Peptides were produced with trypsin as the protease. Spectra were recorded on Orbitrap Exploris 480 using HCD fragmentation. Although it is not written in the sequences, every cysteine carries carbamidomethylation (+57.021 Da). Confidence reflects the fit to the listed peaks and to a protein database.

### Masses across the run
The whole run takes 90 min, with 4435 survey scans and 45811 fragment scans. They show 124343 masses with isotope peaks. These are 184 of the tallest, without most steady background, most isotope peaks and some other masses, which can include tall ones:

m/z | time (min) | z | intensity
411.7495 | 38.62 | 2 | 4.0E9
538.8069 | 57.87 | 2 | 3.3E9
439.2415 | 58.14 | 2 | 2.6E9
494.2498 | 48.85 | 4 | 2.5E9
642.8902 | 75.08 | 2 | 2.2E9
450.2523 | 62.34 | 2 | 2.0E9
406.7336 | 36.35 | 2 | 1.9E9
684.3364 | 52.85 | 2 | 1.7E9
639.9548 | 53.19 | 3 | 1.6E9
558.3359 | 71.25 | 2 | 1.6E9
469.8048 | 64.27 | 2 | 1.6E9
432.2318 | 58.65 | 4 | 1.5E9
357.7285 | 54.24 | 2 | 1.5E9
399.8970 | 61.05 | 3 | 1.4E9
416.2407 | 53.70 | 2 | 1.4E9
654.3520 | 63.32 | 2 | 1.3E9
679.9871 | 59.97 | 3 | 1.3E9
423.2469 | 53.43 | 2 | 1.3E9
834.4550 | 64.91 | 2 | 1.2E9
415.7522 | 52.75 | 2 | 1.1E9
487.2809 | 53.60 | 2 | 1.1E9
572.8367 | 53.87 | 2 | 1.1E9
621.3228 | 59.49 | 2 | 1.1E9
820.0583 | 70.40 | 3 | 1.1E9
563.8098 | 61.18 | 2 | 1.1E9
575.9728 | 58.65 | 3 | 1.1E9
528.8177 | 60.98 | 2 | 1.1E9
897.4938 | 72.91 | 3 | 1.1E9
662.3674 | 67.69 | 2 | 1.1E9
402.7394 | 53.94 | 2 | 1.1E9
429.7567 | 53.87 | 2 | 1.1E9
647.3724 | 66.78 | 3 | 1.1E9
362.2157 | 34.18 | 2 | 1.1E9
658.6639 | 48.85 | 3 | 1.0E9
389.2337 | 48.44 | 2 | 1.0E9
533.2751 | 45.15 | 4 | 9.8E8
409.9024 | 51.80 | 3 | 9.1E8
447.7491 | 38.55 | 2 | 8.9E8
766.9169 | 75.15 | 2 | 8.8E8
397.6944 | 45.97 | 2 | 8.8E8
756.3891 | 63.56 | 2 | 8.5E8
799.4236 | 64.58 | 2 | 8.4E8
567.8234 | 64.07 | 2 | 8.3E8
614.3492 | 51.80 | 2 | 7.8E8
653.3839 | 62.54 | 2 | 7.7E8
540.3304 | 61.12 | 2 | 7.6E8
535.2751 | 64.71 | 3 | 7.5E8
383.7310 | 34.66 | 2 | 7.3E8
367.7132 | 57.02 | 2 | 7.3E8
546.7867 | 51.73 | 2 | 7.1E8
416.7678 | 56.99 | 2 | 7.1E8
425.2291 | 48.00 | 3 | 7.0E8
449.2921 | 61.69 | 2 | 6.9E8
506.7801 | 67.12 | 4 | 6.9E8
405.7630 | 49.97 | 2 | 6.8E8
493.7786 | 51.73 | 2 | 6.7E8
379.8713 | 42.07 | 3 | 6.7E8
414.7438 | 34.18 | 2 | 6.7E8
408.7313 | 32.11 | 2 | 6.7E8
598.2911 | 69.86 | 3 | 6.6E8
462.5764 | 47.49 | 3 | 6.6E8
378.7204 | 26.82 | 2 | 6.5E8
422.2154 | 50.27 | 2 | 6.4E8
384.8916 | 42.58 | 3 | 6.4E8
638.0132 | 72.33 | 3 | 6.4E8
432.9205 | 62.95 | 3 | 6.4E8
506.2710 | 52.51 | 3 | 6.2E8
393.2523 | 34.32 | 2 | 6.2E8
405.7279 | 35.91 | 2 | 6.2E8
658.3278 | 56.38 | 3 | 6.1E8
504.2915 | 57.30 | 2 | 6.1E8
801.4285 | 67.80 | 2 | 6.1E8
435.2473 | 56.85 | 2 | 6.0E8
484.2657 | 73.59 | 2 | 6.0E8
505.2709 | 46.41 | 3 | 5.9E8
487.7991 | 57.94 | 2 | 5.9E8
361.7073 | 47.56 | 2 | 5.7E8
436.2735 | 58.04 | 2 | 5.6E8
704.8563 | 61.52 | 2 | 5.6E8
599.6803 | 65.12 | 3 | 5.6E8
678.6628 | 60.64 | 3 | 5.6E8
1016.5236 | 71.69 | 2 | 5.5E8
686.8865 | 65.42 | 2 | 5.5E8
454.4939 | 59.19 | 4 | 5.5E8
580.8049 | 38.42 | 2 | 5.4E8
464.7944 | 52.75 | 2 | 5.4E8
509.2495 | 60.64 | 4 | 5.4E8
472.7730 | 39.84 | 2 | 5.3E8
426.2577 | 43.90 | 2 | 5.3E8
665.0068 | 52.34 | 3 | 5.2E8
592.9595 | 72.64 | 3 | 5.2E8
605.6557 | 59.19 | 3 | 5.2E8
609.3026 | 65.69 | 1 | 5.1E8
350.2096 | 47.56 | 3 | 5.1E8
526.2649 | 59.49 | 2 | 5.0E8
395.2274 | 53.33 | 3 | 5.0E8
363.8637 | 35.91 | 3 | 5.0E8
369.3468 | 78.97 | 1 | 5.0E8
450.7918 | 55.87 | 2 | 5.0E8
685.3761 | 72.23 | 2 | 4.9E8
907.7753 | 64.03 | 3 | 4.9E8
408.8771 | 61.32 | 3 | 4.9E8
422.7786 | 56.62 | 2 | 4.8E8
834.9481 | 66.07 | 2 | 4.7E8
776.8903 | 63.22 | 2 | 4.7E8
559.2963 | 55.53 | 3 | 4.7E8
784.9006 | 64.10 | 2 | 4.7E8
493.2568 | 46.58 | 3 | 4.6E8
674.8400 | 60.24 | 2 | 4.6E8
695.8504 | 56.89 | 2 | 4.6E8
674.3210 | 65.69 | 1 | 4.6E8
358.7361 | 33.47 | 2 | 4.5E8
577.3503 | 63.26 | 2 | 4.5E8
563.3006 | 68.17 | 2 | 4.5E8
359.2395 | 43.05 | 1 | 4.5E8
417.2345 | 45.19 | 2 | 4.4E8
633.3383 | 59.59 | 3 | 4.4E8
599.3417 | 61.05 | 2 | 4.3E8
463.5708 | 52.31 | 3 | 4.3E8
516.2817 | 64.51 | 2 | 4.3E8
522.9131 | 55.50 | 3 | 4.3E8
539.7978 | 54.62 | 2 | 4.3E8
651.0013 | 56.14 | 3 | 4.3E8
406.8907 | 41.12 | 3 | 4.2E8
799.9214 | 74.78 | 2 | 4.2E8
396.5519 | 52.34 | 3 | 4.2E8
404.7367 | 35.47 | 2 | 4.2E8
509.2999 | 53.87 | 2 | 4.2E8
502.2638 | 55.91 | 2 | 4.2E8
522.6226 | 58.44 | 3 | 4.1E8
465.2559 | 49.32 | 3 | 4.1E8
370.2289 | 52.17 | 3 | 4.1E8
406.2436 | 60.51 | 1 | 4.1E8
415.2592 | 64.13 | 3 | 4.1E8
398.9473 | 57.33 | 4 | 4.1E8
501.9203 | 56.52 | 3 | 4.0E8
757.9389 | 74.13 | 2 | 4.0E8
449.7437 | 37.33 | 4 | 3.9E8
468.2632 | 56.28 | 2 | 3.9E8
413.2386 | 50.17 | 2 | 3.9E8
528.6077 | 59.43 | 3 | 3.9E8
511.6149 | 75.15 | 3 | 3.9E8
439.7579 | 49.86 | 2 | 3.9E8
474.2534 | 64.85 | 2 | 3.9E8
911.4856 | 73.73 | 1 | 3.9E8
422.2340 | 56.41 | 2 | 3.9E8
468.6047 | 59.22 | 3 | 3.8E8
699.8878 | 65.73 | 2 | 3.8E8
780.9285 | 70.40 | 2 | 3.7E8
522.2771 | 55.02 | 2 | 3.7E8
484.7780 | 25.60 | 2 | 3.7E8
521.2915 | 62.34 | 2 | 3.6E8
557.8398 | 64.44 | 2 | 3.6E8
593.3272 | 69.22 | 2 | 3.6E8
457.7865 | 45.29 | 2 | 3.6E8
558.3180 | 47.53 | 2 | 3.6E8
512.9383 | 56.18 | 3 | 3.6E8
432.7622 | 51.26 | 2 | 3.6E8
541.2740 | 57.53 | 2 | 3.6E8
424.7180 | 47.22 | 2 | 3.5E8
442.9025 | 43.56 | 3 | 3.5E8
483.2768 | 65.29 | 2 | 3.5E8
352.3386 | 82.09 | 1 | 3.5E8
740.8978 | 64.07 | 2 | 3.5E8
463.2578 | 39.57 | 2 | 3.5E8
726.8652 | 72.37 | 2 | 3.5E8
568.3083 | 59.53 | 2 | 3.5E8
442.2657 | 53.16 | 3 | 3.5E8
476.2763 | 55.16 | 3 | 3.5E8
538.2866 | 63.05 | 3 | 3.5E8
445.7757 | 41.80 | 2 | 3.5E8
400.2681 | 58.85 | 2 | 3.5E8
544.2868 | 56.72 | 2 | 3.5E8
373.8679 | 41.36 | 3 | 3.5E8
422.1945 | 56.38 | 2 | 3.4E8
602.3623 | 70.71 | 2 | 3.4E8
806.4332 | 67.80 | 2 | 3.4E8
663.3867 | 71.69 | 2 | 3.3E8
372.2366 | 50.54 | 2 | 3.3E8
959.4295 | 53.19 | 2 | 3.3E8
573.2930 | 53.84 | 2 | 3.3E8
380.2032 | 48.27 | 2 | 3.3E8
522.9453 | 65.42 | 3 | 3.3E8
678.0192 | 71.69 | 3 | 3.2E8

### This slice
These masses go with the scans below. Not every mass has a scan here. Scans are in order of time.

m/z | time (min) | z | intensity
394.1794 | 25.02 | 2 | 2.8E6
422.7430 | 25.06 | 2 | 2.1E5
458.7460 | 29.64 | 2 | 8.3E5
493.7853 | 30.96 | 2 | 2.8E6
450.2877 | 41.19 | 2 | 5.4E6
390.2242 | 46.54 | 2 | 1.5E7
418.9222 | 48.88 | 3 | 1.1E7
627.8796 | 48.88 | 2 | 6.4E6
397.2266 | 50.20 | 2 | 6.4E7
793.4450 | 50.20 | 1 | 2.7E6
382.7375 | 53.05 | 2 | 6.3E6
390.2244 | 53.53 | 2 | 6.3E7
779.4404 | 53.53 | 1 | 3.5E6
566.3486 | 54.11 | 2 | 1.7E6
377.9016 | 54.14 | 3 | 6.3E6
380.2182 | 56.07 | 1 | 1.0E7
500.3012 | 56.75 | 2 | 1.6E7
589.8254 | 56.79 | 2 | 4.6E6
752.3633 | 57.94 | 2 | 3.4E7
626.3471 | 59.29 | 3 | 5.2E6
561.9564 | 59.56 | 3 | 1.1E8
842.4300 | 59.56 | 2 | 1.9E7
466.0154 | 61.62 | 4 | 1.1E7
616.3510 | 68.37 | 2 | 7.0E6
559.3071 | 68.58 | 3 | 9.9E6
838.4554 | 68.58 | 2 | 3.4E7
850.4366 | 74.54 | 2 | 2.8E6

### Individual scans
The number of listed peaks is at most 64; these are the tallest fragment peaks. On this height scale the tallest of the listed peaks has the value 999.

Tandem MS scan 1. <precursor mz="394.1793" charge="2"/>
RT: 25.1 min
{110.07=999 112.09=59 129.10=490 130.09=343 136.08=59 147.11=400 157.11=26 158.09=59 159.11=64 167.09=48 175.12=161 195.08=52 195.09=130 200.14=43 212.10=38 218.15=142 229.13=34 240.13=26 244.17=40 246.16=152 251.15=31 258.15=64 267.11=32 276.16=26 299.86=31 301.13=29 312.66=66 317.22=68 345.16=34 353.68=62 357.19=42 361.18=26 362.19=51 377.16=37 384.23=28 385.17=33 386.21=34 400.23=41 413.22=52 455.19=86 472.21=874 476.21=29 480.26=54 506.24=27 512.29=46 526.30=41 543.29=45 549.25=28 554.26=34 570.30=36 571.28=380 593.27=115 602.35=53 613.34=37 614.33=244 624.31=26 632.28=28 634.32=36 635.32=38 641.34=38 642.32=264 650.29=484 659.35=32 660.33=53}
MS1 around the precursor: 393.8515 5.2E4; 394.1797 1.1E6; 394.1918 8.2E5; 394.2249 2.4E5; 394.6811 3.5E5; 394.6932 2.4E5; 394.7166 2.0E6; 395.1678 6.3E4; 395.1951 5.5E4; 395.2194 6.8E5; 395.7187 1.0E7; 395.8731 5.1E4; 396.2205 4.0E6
Match: HGSMEAR (99%)
Explained peaks:
110.07 imm H
112.09 imm R-NH3
157.11 y1-H2O
158.09 y1-NH3
167.09 a2
175.12 y1
195.09 b2
229.13 y2-NH3
246.16 y2
357.19 y3-H2O
385.17 precursor-H2O++
506.24 y4
593.27 y5
632.28 y6-H2O
650.29 y6

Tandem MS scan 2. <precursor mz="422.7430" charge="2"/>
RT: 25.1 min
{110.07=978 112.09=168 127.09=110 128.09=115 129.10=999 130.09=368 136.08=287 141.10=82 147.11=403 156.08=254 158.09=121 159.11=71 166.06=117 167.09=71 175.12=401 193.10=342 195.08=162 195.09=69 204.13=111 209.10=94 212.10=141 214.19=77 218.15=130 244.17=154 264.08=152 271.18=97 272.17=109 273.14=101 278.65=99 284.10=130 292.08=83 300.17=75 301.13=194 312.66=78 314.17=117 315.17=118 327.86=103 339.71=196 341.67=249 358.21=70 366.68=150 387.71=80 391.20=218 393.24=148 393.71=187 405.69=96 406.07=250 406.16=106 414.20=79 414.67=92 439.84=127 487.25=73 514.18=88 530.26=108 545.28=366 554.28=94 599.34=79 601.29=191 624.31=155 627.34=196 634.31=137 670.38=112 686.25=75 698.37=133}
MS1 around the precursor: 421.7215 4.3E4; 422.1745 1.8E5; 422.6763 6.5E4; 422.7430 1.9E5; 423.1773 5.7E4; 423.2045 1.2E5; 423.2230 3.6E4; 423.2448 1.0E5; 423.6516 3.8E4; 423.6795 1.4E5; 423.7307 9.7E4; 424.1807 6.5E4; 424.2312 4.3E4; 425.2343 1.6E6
Match: VRHYAAK (30%)
Explained peaks:
110.07 imm H
112.09 imm R-NH3
129.10 y1-H2O
130.09 y1-NH3
136.08 imm Y
147.11 y1
218.15 y2
278.65 b4++
314.17 b5++
393.24 b3
599.34 a5
627.34 b5
670.38 a6
698.37 b6

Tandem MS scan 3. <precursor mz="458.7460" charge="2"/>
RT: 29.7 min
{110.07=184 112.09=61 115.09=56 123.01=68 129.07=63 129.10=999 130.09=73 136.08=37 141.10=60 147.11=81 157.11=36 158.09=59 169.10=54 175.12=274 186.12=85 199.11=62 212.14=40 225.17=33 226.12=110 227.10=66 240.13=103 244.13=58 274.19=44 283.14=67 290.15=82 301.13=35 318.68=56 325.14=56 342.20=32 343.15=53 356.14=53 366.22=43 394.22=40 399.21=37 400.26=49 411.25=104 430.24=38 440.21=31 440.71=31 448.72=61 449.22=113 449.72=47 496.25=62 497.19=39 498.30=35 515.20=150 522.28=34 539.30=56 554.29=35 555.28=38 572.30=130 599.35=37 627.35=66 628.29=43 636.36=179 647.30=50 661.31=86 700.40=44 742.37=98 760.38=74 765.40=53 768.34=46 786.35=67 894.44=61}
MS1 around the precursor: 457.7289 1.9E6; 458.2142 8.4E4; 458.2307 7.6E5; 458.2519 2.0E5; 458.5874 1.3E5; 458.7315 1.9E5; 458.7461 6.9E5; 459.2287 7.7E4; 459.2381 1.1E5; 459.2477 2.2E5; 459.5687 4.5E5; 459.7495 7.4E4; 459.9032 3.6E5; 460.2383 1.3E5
Match: RIVEEDR (90%)
Explained peaks:
112.09 imm R-NH3
157.11 y1-H2O
158.09 y1-NH3
175.12 y1
290.15 y2
498.30 b4
599.35 a5
627.35 b5
647.30 y5
742.37 b6
760.38 y6

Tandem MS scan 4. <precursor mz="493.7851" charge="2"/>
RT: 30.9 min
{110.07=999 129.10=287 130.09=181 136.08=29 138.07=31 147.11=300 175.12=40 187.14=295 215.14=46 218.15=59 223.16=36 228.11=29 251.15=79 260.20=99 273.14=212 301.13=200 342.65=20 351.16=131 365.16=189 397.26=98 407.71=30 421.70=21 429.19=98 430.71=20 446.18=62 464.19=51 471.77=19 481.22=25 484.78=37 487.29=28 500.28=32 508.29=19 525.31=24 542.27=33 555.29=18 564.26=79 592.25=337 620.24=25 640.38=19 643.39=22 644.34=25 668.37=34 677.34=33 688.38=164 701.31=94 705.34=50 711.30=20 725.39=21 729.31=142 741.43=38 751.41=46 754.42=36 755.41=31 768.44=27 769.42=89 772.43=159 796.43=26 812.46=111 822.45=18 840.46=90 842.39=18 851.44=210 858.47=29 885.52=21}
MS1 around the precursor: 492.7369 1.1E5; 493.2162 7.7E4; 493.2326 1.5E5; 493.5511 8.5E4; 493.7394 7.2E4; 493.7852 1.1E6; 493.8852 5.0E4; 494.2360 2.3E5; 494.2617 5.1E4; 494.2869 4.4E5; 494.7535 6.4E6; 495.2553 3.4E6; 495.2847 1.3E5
Match: TIERPATAK (99%)
Explained peaks:
129.10 y1-H2O
130.09 y1-NH3
147.11 y1
187.14 a2
215.14 b2
218.15 y2
484.78 precursor-H2O++
487.29 y5
500.28 b4
640.38 a6
643.39 y6
668.37 b6
741.43 a7
751.41 b7-H2O
754.42 y7-H2O
755.41 y7-NH3
769.42 b7
772.43 y7
812.46 a8
822.45 b8-H2O
840.46 b8
885.52 y8

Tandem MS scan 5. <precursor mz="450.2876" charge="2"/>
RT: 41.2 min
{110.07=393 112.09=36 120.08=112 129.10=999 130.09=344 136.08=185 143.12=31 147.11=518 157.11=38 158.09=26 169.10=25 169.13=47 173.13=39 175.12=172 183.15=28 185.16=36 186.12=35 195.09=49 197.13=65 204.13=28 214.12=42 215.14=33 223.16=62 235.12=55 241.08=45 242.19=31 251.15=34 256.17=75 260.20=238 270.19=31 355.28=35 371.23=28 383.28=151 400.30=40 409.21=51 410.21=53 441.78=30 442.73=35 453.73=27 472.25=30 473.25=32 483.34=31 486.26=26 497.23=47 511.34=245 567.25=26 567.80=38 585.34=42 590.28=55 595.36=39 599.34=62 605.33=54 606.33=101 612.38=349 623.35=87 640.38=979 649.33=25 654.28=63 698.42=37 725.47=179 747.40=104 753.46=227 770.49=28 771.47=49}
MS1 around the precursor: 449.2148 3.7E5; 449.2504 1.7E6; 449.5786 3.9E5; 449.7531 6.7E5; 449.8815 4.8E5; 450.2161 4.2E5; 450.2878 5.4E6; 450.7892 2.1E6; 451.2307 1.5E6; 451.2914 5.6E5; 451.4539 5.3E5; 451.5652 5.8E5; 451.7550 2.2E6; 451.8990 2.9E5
Match: RIIQELK (95%)
Explained peaks:
112.09 imm R-NH3
129.10 y1-H2O
130.09 y1-NH3
147.11 y1
242.19 y2-H2O
256.17 b4++
260.20 y2
270.19 b2
355.28 a3
371.23 y3-H2O
383.28 b3
441.78 precursor-NH3++
483.34 a4
511.34 b4
612.38 a5
623.35 b5-NH3
640.38 b5
725.47 a6
753.46 b6

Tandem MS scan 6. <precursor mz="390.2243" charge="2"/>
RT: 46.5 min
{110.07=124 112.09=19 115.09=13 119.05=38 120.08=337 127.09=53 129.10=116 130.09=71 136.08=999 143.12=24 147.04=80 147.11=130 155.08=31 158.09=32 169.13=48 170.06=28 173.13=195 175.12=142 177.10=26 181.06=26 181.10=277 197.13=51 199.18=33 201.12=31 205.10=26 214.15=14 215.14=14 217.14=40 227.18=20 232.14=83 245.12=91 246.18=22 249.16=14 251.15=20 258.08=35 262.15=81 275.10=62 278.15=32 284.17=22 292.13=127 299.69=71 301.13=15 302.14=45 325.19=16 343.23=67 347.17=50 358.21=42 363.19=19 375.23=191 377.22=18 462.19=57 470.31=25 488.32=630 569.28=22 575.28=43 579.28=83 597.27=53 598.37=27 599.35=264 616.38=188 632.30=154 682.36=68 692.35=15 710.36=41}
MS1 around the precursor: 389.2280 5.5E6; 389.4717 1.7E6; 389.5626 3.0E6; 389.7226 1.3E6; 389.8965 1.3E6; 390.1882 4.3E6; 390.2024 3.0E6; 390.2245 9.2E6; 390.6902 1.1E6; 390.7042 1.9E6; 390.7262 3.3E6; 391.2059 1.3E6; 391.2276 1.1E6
Match: no reliable match

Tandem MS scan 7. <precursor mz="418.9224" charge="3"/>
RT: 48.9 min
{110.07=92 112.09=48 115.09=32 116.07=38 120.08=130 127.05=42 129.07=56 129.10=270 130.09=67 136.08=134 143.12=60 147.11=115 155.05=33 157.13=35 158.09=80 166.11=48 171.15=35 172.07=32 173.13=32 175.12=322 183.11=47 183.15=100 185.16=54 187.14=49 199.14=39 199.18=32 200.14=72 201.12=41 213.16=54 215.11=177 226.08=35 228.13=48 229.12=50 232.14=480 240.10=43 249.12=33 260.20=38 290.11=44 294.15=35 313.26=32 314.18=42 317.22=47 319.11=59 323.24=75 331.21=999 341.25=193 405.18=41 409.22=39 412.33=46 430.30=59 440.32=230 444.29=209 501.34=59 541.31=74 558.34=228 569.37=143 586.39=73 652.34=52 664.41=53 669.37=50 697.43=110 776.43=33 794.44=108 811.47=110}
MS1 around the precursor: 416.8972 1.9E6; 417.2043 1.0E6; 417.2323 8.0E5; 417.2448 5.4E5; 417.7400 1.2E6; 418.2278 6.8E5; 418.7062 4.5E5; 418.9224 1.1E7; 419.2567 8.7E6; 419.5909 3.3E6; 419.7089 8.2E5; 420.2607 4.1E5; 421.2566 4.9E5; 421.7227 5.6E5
Match: KLVVEQNIVGR (99%)
Explained peaks:
112.09 imm R-NH3
158.09 y1-NH3
171.15 int(VV-CO)
175.12 y1
185.16 int(LV-CO)
199.14 int(VV)
200.14 int(NI-CO)
201.12 int(VE-CO)
213.16 int(LV)
215.11 y2-NH3
228.13 int(NI)
229.12 int(VE)
232.14 y2
313.26 a3
314.18 y3-NH3
323.24 b3-H2O
331.21 y3
341.25 b3
412.33 a4
440.32 b4
444.29 y4
541.31 y5-NH3
558.34 y5
569.37 b5
669.37 y6-NH3
697.43 b6
794.44 b7-NH3
811.47 b7

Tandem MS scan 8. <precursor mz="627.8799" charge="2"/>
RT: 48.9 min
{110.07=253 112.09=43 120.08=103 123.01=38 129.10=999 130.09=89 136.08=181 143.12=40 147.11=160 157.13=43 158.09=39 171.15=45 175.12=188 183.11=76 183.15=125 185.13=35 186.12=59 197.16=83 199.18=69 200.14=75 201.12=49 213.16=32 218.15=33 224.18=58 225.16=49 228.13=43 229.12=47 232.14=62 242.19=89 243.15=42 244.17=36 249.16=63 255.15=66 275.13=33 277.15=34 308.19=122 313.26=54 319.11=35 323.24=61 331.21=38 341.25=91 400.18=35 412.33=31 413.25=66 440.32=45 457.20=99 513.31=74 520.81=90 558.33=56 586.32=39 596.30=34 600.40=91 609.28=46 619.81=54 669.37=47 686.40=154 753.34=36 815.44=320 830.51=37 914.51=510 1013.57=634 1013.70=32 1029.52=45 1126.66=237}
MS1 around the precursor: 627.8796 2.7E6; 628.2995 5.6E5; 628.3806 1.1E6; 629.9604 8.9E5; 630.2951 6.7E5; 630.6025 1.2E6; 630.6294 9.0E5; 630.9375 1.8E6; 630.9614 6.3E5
The same neutral mass as scan 7, at another charge and at about the same time. Shared peaks include scan 7's b3, b4, y1, y2 and y3.
Match: KLVVEQNIVGR (99%)
Explained peaks:
112.09 imm R-NH3
158.09 y1-NH3
175.12 y1
200.14 int(NI-CO)
201.12 int(VE-CO)
213.16 int(LV)
224.18 b2-H2O
225.16 b2-NH3
228.13 int(NI)
229.12 int(VE)
232.14 y2
242.19 b2
313.26 a3
323.24 b3-H2O
331.21 y3
341.25 b3
412.33 a4
440.32 b4
669.37 y6-NH3
686.40 y6
815.44 y7
914.51 y8
1013.57 y9
1126.66 y10

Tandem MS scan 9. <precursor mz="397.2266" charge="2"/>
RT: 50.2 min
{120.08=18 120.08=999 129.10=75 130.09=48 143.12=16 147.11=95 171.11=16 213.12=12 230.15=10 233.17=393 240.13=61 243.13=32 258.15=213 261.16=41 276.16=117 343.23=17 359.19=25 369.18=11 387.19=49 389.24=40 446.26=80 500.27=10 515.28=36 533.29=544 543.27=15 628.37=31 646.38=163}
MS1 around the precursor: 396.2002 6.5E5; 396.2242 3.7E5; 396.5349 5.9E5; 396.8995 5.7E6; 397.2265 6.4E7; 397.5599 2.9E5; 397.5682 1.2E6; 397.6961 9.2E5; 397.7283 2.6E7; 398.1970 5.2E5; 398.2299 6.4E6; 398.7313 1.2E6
Match: FLSGLEK (99%)
Explained peaks:
120.08 imm F
129.10 y1-H2O
130.09 y1-NH3
143.12 int(GL-CO)
147.11 y1
171.11 int(GL)
233.17 a2
243.13 int(LE)
258.15 y2-H2O
261.16 b2
276.16 y2
387.19 int(SGLE)
389.24 y3
446.26 y4
515.28 y5-H2O
533.29 y5
628.37 y6-H2O
646.38 y6

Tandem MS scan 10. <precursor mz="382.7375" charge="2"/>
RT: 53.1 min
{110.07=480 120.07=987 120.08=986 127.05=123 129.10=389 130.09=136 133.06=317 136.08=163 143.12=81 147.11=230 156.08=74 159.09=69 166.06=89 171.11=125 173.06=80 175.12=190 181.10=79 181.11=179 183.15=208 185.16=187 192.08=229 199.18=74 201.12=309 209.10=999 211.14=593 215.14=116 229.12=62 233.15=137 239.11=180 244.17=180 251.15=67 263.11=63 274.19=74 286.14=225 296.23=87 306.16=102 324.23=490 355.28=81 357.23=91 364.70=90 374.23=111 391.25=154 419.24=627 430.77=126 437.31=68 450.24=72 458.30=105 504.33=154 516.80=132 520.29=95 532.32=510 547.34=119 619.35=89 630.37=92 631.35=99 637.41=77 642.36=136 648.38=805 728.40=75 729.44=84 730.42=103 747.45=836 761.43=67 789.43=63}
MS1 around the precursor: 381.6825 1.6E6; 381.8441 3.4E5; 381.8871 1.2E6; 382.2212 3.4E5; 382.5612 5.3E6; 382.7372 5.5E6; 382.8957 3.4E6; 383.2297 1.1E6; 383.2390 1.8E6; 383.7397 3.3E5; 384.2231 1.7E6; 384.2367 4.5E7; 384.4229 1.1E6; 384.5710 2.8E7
Match: AHPLILT (95%)
Explained peaks:
110.07 imm H
120.07 y1
181.11 a2
209.10 b2
215.14 y2-H2O
233.15 y2
306.16 b3
324.23 int(PLI)
391.25 a4
419.24 b4
437.31 int(PLIL)
504.33 a5
532.32 b5

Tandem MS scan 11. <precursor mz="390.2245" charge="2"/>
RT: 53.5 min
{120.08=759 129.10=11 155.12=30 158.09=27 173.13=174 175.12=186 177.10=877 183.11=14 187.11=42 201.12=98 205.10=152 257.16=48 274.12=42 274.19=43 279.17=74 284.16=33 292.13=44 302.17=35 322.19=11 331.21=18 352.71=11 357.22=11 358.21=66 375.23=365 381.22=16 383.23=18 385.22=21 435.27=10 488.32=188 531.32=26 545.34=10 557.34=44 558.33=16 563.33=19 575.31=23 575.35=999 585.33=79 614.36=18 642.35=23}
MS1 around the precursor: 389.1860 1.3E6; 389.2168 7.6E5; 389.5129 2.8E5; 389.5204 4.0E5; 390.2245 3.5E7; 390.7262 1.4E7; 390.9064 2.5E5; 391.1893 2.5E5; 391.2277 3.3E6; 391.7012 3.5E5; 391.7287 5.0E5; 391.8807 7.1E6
Match: GFSITVR (85%)
Explained peaks:
120.08 imm F
158.09 y1-NH3
173.13 int(SI-CO)
175.12 y1
177.10 a2
183.11 int(SI-H2O)
201.12 int(SI)
205.10 b2
257.16 y2-NH3
274.12 b3-H2O
274.19 y2
279.17 y5-H2O++
284.16 int(SIT-H2O)
292.13 b3
302.17 int(SIT)
352.71 y6-H2O++
357.22 y3-H2O
358.21 y3-NH3
375.23 y3
381.22 precursor-H2O++
488.32 y4
557.34 y5-H2O
558.33 y5-NH3
575.35 y5

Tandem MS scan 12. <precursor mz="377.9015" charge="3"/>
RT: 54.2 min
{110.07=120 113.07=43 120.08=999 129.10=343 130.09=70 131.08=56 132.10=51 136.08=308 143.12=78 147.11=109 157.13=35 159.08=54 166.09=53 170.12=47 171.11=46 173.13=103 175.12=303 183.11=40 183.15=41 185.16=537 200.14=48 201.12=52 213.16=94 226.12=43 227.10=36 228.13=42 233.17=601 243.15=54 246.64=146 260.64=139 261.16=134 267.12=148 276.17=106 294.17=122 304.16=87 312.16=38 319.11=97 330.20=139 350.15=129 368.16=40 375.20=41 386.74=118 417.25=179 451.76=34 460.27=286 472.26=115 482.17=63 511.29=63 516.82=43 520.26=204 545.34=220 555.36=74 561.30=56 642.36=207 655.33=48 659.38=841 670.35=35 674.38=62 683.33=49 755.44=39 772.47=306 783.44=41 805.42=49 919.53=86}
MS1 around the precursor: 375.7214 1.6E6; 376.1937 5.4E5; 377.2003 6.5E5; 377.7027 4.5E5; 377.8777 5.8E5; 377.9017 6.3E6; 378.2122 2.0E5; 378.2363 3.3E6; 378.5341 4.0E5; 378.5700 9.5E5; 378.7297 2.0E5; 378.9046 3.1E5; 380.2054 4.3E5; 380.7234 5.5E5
Match: VIFINKLER (99%)
Explained peaks:
120.08 imm F
175.12 y1
185.16 a2
200.14 int(IN-CO)
213.16 b2
228.13 int(IN)
233.17 int(IF-CO)
243.15 int(NK)
261.16 int(IF)
304.16 y2
330.20 y5++
375.20 int(FIN)
386.74 y6++
417.25 y3
451.76 y7-NH3++
460.27 y7++
516.82 y8++
545.34 y4
642.36 y5-NH3
659.38 y5
755.44 y6-NH3
772.47 y6
919.53 y7

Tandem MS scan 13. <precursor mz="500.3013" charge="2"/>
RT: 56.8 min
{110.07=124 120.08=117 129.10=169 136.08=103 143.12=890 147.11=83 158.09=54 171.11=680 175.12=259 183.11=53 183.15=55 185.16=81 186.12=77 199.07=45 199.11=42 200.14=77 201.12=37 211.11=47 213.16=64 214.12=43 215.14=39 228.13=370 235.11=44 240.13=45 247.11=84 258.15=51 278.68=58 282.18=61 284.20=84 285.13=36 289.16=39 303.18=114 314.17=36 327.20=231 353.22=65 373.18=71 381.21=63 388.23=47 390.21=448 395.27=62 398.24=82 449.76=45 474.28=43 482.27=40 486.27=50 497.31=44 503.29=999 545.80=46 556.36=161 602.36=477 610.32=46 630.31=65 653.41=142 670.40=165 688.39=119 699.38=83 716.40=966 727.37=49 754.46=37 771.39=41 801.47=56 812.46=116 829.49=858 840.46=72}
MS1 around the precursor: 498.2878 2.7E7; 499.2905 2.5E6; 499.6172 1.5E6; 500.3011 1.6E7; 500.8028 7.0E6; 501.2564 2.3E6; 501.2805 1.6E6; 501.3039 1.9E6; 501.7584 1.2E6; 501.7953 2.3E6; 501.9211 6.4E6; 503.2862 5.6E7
Match: AVLNVLSGAR (99%)
Explained peaks:
143.12 a2
158.09 y1-NH3
171.11 b2
175.12 y1
183.11 int(LS-H2O)
185.16 int(VL-CO)
186.12 int(NV-CO)
200.14 int(LN-CO)
201.12 int(LS)
213.16 int(VL)
214.12 int(NV)
228.13 int(LN)
240.13 int(LSG-H2O)
258.15 int(LSG)
284.20 b3
303.18 y3
327.20 int(VLN)
373.18 y4-NH3
381.21 b4-NH3
390.21 y4
398.24 b4
486.27 y5-NH3
497.31 b5
503.29 y5
602.36 y6
699.38 y7-NH3
716.40 y7
812.46 y8-NH3
829.49 y8

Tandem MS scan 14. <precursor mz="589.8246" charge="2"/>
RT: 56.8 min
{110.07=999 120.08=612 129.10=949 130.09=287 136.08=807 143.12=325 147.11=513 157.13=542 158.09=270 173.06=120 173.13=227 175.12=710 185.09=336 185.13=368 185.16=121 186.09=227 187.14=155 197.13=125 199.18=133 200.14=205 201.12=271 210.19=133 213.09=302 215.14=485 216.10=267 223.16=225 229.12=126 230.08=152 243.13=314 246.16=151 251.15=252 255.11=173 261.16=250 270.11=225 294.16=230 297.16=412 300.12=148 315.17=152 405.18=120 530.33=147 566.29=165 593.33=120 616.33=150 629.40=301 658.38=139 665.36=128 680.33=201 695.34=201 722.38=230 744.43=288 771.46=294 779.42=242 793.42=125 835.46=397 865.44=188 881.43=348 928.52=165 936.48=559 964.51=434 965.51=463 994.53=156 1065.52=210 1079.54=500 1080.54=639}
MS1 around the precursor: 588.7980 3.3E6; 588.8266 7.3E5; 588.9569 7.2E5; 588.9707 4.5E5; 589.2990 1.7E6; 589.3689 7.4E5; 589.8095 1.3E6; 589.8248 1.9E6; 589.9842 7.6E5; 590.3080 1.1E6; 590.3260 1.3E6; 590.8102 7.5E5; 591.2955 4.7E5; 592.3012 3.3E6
Match: LAISEYIQNK (98%)
Explained peaks:
129.10 y1-H2O
130.09 y1-NH3
136.08 imm Y
147.11 y1
157.13 a2
185.13 b2
261.16 y2
665.36 y5
881.43 y7
994.53 y8
Apparently also in the isolation window: IEAGIEYLDR, charge 2, m/z 589.81; its peaks: y1 175.12, b2 243.13, y4 566.29, y5 695.34, y7 865.44, y8 936.48, y9 1065.52

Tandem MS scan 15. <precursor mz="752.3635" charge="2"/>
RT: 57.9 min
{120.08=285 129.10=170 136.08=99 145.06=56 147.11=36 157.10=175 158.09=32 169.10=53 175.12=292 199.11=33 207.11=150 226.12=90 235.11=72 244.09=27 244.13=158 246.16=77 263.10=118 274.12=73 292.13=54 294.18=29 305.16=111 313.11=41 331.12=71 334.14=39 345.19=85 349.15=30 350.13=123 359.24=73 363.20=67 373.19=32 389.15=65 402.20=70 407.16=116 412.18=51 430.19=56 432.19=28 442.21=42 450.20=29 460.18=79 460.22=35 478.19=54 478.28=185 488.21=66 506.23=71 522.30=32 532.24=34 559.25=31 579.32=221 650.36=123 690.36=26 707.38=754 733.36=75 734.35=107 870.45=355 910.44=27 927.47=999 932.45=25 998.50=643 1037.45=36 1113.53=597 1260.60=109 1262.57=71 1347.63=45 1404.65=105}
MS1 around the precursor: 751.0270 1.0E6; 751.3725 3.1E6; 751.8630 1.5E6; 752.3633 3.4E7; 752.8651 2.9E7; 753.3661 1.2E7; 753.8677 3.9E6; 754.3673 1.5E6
Match: VGSFDAGYGAGYLAR (99%)
Explained peaks:
120.08 imm F
129.10 a2
136.08 imm Y
145.06 int(GS)
157.10 b2
158.09 y1-NH3
175.12 y1
207.11 int(SF-CO)
226.12 b3-H2O
235.11 int(SF)
244.09 int(DAG)
244.13 b3
246.16 y2
263.10 int(FD)
274.12 int(GSF-H2O)
292.13 int(GSF)
334.14 int(FDA)
349.15 int(AGYG)
350.13 int(SFD)
359.24 y3
373.19 b4-H2O
407.16 int(GSFD)
488.21 b5-H2O
506.23 b5
522.30 y4
559.25 b6-H2O
579.32 y5
650.36 y6
690.36 y7-NH3
707.38 y7
870.45 y8
910.44 y9-NH3
927.47 y9
998.50 y10
1113.53 y11
1260.60 y12
1347.63 y13
1404.65 y14

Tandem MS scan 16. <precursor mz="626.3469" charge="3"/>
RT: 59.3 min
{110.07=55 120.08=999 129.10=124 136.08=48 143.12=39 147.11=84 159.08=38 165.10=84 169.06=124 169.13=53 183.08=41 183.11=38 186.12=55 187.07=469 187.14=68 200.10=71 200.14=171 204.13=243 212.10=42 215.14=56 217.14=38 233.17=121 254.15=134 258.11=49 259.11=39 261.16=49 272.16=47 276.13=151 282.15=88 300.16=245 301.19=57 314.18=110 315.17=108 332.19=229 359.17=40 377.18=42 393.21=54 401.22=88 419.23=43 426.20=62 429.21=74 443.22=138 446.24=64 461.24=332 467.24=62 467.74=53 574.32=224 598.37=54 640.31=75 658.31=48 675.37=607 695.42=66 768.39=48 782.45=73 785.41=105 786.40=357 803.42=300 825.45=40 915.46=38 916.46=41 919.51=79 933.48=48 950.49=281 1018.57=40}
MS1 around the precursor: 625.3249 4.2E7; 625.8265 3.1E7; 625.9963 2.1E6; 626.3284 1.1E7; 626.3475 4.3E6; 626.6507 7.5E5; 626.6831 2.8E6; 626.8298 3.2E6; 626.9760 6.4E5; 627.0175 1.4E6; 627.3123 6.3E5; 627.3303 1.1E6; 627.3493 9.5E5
Match: NIPVGTLIHNIEM(+15.99)KPGK (40%); or NIPVGTLLHNIEM(+15.99)KPGK (40%); or EKANVAVTIFQTVAEQK via the M+1 peak (5%)
Explained peaks under the best match:
110.07 imm H
129.10 y1-H2O
147.11 y1
186.12 y2-H2O
200.14 a2
204.13 y2
301.19 y3
825.45 y15++
915.46 y8-NH3
916.46 y8-NH3 M+1

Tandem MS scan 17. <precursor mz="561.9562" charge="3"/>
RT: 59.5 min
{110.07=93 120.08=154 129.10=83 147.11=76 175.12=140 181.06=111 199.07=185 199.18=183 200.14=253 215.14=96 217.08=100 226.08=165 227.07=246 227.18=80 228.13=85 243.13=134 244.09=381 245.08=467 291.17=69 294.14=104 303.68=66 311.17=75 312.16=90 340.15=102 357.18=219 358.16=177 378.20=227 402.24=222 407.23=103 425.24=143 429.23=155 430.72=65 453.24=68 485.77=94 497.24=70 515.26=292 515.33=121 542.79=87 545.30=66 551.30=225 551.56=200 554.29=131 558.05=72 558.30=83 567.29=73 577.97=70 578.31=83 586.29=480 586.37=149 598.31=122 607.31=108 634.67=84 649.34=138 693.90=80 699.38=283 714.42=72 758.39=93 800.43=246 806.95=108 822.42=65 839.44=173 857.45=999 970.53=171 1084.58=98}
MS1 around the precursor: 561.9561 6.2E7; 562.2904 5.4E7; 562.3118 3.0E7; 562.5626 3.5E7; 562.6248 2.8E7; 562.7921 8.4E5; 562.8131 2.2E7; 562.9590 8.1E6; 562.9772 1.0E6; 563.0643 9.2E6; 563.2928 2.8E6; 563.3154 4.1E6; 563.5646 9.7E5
Match: EDLIENIGTIAHSGSK (99%)
Explained peaks:
110.07 imm H
129.10 y1-H2O
147.11 y1
199.18 int(LI-CO)
200.14 int(NI-CO)
215.14 int(TI)
217.08 a2
226.08 int(EN-H2O)
227.07 b2-H2O
227.18 int(LI)
228.13 int(NI)
243.13 int(IE)
244.09 int(EN)
245.08 b2
291.17 y3
340.15 b3-H2O
357.18 int(IEN)
358.16 b3
378.20 y4
429.23 y9++
453.24 b4-H2O
485.77 y10++
515.26 y5
542.79 y11++
586.29 y6
598.31 y12-H2O++
607.31 y12++
699.38 y7
800.43 y8
839.44 y9-H2O
857.45 y9
970.53 y10
1084.58 y11

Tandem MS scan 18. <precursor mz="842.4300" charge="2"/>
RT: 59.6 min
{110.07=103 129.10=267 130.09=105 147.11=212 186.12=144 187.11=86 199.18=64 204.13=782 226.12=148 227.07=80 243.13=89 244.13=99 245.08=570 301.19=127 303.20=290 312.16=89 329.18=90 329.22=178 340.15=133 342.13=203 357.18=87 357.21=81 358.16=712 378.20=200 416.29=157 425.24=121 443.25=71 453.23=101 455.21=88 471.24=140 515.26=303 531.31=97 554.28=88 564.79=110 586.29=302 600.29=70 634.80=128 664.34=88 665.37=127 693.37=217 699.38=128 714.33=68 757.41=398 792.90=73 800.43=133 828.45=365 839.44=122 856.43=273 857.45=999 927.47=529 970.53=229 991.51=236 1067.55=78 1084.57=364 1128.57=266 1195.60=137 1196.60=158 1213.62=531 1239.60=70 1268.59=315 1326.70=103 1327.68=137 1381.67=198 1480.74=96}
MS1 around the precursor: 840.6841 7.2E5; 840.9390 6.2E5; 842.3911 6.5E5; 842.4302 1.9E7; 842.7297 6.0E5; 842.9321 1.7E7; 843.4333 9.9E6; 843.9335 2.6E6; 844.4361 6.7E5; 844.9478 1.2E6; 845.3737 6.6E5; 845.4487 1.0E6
The same neutral mass as scan 17, at another charge and at about the same time. Shared peaks include scan 17's y4, y5, y6, y7, y8, y9, y10 and y11.
Match: EDLIENIGTIAHSGSK (95%)
Explained peaks:
110.07 imm H
129.10 y1-H2O
130.09 y1-NH3
147.11 y1
227.07 b2-H2O
243.13 int(IE)
245.08 b2
340.15 b3-H2O
357.18 int(IEN)
358.16 b3
378.20 y4
443.25 a4
453.23 b4-H2O
471.24 b4
515.26 y5
586.29 y6
600.29 b5
699.38 y7
714.33 b6
800.43 y8
839.44 y9-H2O
857.45 y9
970.53 y10
1067.55 y11-NH3
1084.57 y11
1195.60 y12-H2O
1196.60 y12-NH3
1213.62 y12
1326.70 y13

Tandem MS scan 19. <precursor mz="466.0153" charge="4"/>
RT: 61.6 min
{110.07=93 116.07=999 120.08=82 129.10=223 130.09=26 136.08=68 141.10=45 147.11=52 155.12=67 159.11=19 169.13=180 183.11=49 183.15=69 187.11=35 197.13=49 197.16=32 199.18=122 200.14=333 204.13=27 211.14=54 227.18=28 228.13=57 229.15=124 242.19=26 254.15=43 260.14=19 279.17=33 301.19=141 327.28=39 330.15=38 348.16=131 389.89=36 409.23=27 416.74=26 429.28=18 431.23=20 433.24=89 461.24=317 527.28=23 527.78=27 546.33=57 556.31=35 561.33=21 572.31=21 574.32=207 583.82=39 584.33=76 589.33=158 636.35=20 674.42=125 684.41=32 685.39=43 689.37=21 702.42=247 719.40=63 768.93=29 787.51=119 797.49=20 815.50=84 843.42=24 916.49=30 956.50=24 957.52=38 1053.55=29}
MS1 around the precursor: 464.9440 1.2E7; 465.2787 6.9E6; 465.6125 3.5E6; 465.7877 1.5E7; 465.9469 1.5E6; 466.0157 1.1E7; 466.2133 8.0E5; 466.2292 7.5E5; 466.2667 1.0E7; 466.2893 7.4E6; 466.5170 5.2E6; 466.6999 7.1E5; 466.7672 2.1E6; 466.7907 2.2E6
Match: NIPVGTLIHNIEMKPGK (50%); or NIPVGTLLHNIEMKPGK (50%)
The sequence fits with Ile and with Leu.
Explained peaks under the best match:
110.07 imm H
129.10 y1-H2O
130.09 y1-NH3
147.11 y1
187.11 y2-NH3
200.14 a2
204.13 y2
228.13 b2
301.19 y3
409.23 y15++++
429.28 y4
527.28 y9++
527.78 y9++ M+1
572.31 b16+++
583.82 y10++
689.37 y6
719.40 y13++
768.93 y14++
916.49 y8
1053.55 y9

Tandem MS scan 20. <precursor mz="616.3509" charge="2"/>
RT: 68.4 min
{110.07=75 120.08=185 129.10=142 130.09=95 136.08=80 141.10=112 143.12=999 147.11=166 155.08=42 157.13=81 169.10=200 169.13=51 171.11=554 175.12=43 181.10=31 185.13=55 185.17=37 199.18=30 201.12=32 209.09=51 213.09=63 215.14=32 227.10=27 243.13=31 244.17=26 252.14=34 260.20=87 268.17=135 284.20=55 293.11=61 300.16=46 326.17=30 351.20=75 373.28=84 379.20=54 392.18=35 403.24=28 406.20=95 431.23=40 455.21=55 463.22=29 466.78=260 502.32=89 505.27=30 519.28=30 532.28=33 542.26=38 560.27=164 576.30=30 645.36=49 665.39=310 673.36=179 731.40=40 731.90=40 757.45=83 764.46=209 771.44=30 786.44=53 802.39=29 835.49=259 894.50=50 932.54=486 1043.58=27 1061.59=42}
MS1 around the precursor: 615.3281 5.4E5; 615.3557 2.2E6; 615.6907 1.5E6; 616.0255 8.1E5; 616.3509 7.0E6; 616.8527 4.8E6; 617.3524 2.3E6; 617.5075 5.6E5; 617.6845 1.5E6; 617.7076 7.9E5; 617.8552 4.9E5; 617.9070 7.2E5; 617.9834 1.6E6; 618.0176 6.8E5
Match: GLEPAVYELLK (99%)
Explained peaks:
129.10 y1-H2O
130.09 y1-NH3
136.08 imm Y
141.10 int(PA-CO)
143.12 a2
147.11 y1
169.10 int(PA)
171.11 b2
209.09 int(EP-H2O)
215.14 int(LE-CO)
227.10 int(EP)
243.13 int(LE)
260.20 y2
268.17 int(PAV)
293.11 int(YE)
300.16 b3
373.28 y3
379.20 b4-H2O
392.18 int(VYE)
406.20 int(YEL)
431.23 int(PAVY)
463.22 int(AVYE)
466.78 y8++
502.32 y4
505.27 int(VYEL)
519.28 int(YELL)
560.27 int(PAVYE)
665.39 y5
673.36 int(PAVYEL)
764.46 y6
835.49 y7
932.54 y8
1043.58 y9-H2O
1061.59 y9

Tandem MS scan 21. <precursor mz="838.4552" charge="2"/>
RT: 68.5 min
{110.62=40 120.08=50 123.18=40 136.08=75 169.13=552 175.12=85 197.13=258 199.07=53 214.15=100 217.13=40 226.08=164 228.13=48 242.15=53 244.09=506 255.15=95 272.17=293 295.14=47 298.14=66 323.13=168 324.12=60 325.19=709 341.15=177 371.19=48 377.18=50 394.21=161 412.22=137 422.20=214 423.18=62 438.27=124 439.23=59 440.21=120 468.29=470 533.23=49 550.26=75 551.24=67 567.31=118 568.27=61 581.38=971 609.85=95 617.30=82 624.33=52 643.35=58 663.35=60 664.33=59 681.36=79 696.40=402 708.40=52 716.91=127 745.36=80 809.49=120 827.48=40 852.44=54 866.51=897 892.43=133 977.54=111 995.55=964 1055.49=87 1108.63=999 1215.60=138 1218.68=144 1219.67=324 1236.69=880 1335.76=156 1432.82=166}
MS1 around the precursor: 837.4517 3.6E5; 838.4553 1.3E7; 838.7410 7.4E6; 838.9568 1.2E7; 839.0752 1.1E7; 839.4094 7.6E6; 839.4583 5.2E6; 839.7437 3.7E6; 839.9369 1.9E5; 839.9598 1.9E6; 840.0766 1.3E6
Match: ENPVQLEGIDLPVPR (99%)
Explained peaks:
169.13 int(PV-CO)
175.12 y1
197.13 int(PV)
214.15 int(QL-CO)
226.08 b2-H2O
228.13 int(VQ)
242.15 int(QL)
244.09 b2
255.15 y2-NH3
272.17 y2
323.13 b3-H2O
324.12 b3-NH3
325.19 int(PVQ)
341.15 b3
371.19 int(QLE)
412.22 a4
422.20 b4-H2O
423.18 b4-NH3
438.27 int(PVQL)
439.23 int(NPVQ)
440.21 b4
468.29 y4
550.26 b5-H2O
551.24 b5-NH3
567.31 int(PVQLE)
568.27 b5
581.38 y5
609.85 y11-H2O++
624.33 int(PVQLEG)
663.35 b6-H2O
664.33 b6-NH3
681.36 b6
696.40 y6
708.40 y13-NH3++
716.91 y13++
809.49 y7
866.51 y8
977.54 y9-H2O
995.55 y9
1108.63 y10
1218.68 y11-H2O
1219.67 y11-NH3
1236.69 y11
1335.76 y12
1432.82 y13
Apparently also in the isolation window: RIPFEIAASDDPFYFQANQER, charge 3, m/z 838.74; its peaks: y5 617.30, b5 643.35, y6 745.36, b7 827.48, y7 892.43, y8 1055.49, b11 1215.60

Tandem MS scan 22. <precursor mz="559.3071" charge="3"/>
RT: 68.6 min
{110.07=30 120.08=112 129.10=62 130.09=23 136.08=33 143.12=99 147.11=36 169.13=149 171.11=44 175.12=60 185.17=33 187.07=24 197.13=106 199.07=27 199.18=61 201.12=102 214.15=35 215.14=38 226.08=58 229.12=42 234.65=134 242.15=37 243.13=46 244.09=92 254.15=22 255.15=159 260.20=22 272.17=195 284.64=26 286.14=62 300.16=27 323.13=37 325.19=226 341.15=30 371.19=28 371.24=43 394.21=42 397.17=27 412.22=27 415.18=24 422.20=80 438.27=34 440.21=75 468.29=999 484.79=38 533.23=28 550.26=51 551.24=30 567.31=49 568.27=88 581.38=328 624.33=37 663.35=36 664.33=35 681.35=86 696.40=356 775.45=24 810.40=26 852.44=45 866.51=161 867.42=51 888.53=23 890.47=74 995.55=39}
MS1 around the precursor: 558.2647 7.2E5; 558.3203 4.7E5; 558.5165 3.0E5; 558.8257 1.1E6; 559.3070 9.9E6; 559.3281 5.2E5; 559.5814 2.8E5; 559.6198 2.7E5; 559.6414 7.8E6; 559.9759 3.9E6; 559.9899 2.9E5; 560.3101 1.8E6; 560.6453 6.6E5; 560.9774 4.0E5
The same neutral mass as scan 21, at another charge and at about the same time. Recurring here: scan 21's b6, y1, y2, y4, y5, y6, y8 and y9.
Match: ENPVQLEGIDLPVPR (99%)
Explained peaks:
143.12 int(GI-CO)
169.13 int(PV-CO)
171.11 int(GI)
175.12 y1
187.07 int(EG)
197.13 int(PV)
201.12 int(ID-CO)
214.15 int(QL-CO)
215.14 int(LE-CO)
226.08 b2-H2O
229.12 int(ID)
234.65 y4++
242.15 int(QL)
243.13 int(LE)
244.09 b2
255.15 y2-NH3
272.17 y2
286.14 int(GID)
300.16 int(LEG)
323.13 b3-H2O
325.19 int(PVQ)
341.15 b3
371.19 int(QLE)
371.24 y3
412.22 a4
415.18 int(EGID)
422.20 b4-H2O
438.27 int(PVQL)
440.21 b4
468.29 y4
550.26 b5-H2O
551.24 b5-NH3
567.31 int(PVQLE)
568.27 b5
581.38 y5
624.33 int(PVQLEG)
663.35 b6-H2O
664.33 b6-NH3
681.35 b6
696.40 y6
810.40 b7
866.51 y8
867.42 b8
995.55 y9

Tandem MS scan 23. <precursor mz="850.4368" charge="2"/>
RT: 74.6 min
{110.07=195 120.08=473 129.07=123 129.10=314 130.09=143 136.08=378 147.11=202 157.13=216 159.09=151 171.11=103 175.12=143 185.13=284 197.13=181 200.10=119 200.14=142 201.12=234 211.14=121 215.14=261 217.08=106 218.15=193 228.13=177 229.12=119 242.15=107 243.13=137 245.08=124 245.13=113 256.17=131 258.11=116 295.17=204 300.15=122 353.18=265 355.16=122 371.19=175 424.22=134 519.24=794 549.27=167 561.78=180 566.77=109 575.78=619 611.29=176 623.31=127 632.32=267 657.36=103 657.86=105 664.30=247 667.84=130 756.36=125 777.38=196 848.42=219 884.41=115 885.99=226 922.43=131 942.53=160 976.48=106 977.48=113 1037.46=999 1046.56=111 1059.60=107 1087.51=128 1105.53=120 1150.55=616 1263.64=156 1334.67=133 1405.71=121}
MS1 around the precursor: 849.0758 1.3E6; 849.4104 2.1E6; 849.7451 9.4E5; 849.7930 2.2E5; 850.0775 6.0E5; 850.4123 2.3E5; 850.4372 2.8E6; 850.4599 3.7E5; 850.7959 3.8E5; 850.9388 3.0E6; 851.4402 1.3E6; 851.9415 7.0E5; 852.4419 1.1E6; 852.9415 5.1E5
Match: SGHPGGSLSAADILAALY (75%)
Explained peaks:
110.07 imm H
136.08 imm Y
256.17 int(LAA)
258.11 int(AAD)
295.17 y2
300.15 int(ADI)
371.19 int(AADI)
519.24 b12++
566.77 b13-H2O++
575.78 b13++
623.31 b14-H2O++
632.32 b14++
667.84 b15++
922.43 b11
1037.46 b12
1150.55 b13
1263.64 b14
1334.67 b15
1405.71 b16

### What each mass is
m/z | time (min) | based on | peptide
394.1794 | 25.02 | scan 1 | HGSMEAR
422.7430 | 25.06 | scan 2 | VRHYAAK (only a guess)
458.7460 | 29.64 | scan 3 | RIVEEDR
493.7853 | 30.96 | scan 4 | TIERPATAK
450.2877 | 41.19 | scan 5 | RIIQELK
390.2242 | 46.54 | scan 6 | no label
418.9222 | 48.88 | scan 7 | KLVVEQNIVGR
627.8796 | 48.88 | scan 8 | KLVVEQNIVGR
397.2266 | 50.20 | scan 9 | FLSGLEK
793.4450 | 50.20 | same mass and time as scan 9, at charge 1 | FLSGLEK
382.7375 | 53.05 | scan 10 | AHPLILT
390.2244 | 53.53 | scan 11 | GFSITVR
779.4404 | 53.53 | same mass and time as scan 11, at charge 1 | GFSITVR
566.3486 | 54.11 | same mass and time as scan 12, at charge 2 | VIFINKLER
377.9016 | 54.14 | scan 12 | VIFINKLER
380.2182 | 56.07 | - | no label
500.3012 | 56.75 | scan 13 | AVLNVLSGAR
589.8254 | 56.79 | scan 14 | LAISEYIQNK
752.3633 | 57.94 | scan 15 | VGSFDAGYGAGYLAR
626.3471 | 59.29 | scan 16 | NIPVGTLIHNIEM(+15.99)KPGK (only a guess)
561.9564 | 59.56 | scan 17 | EDLIENIGTIAHSGSK
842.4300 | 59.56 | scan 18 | EDLIENIGTIAHSGSK
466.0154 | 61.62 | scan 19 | NIPVGTLIHNIEMKPGK (I or L uncertain)
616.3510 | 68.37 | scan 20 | GLEPAVYELLK
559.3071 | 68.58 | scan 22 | ENPVQLEGIDLPVPR
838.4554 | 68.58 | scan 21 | ENPVQLEGIDLPVPR
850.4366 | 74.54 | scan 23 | SGHPGGSLSAADILAALY (uncertain)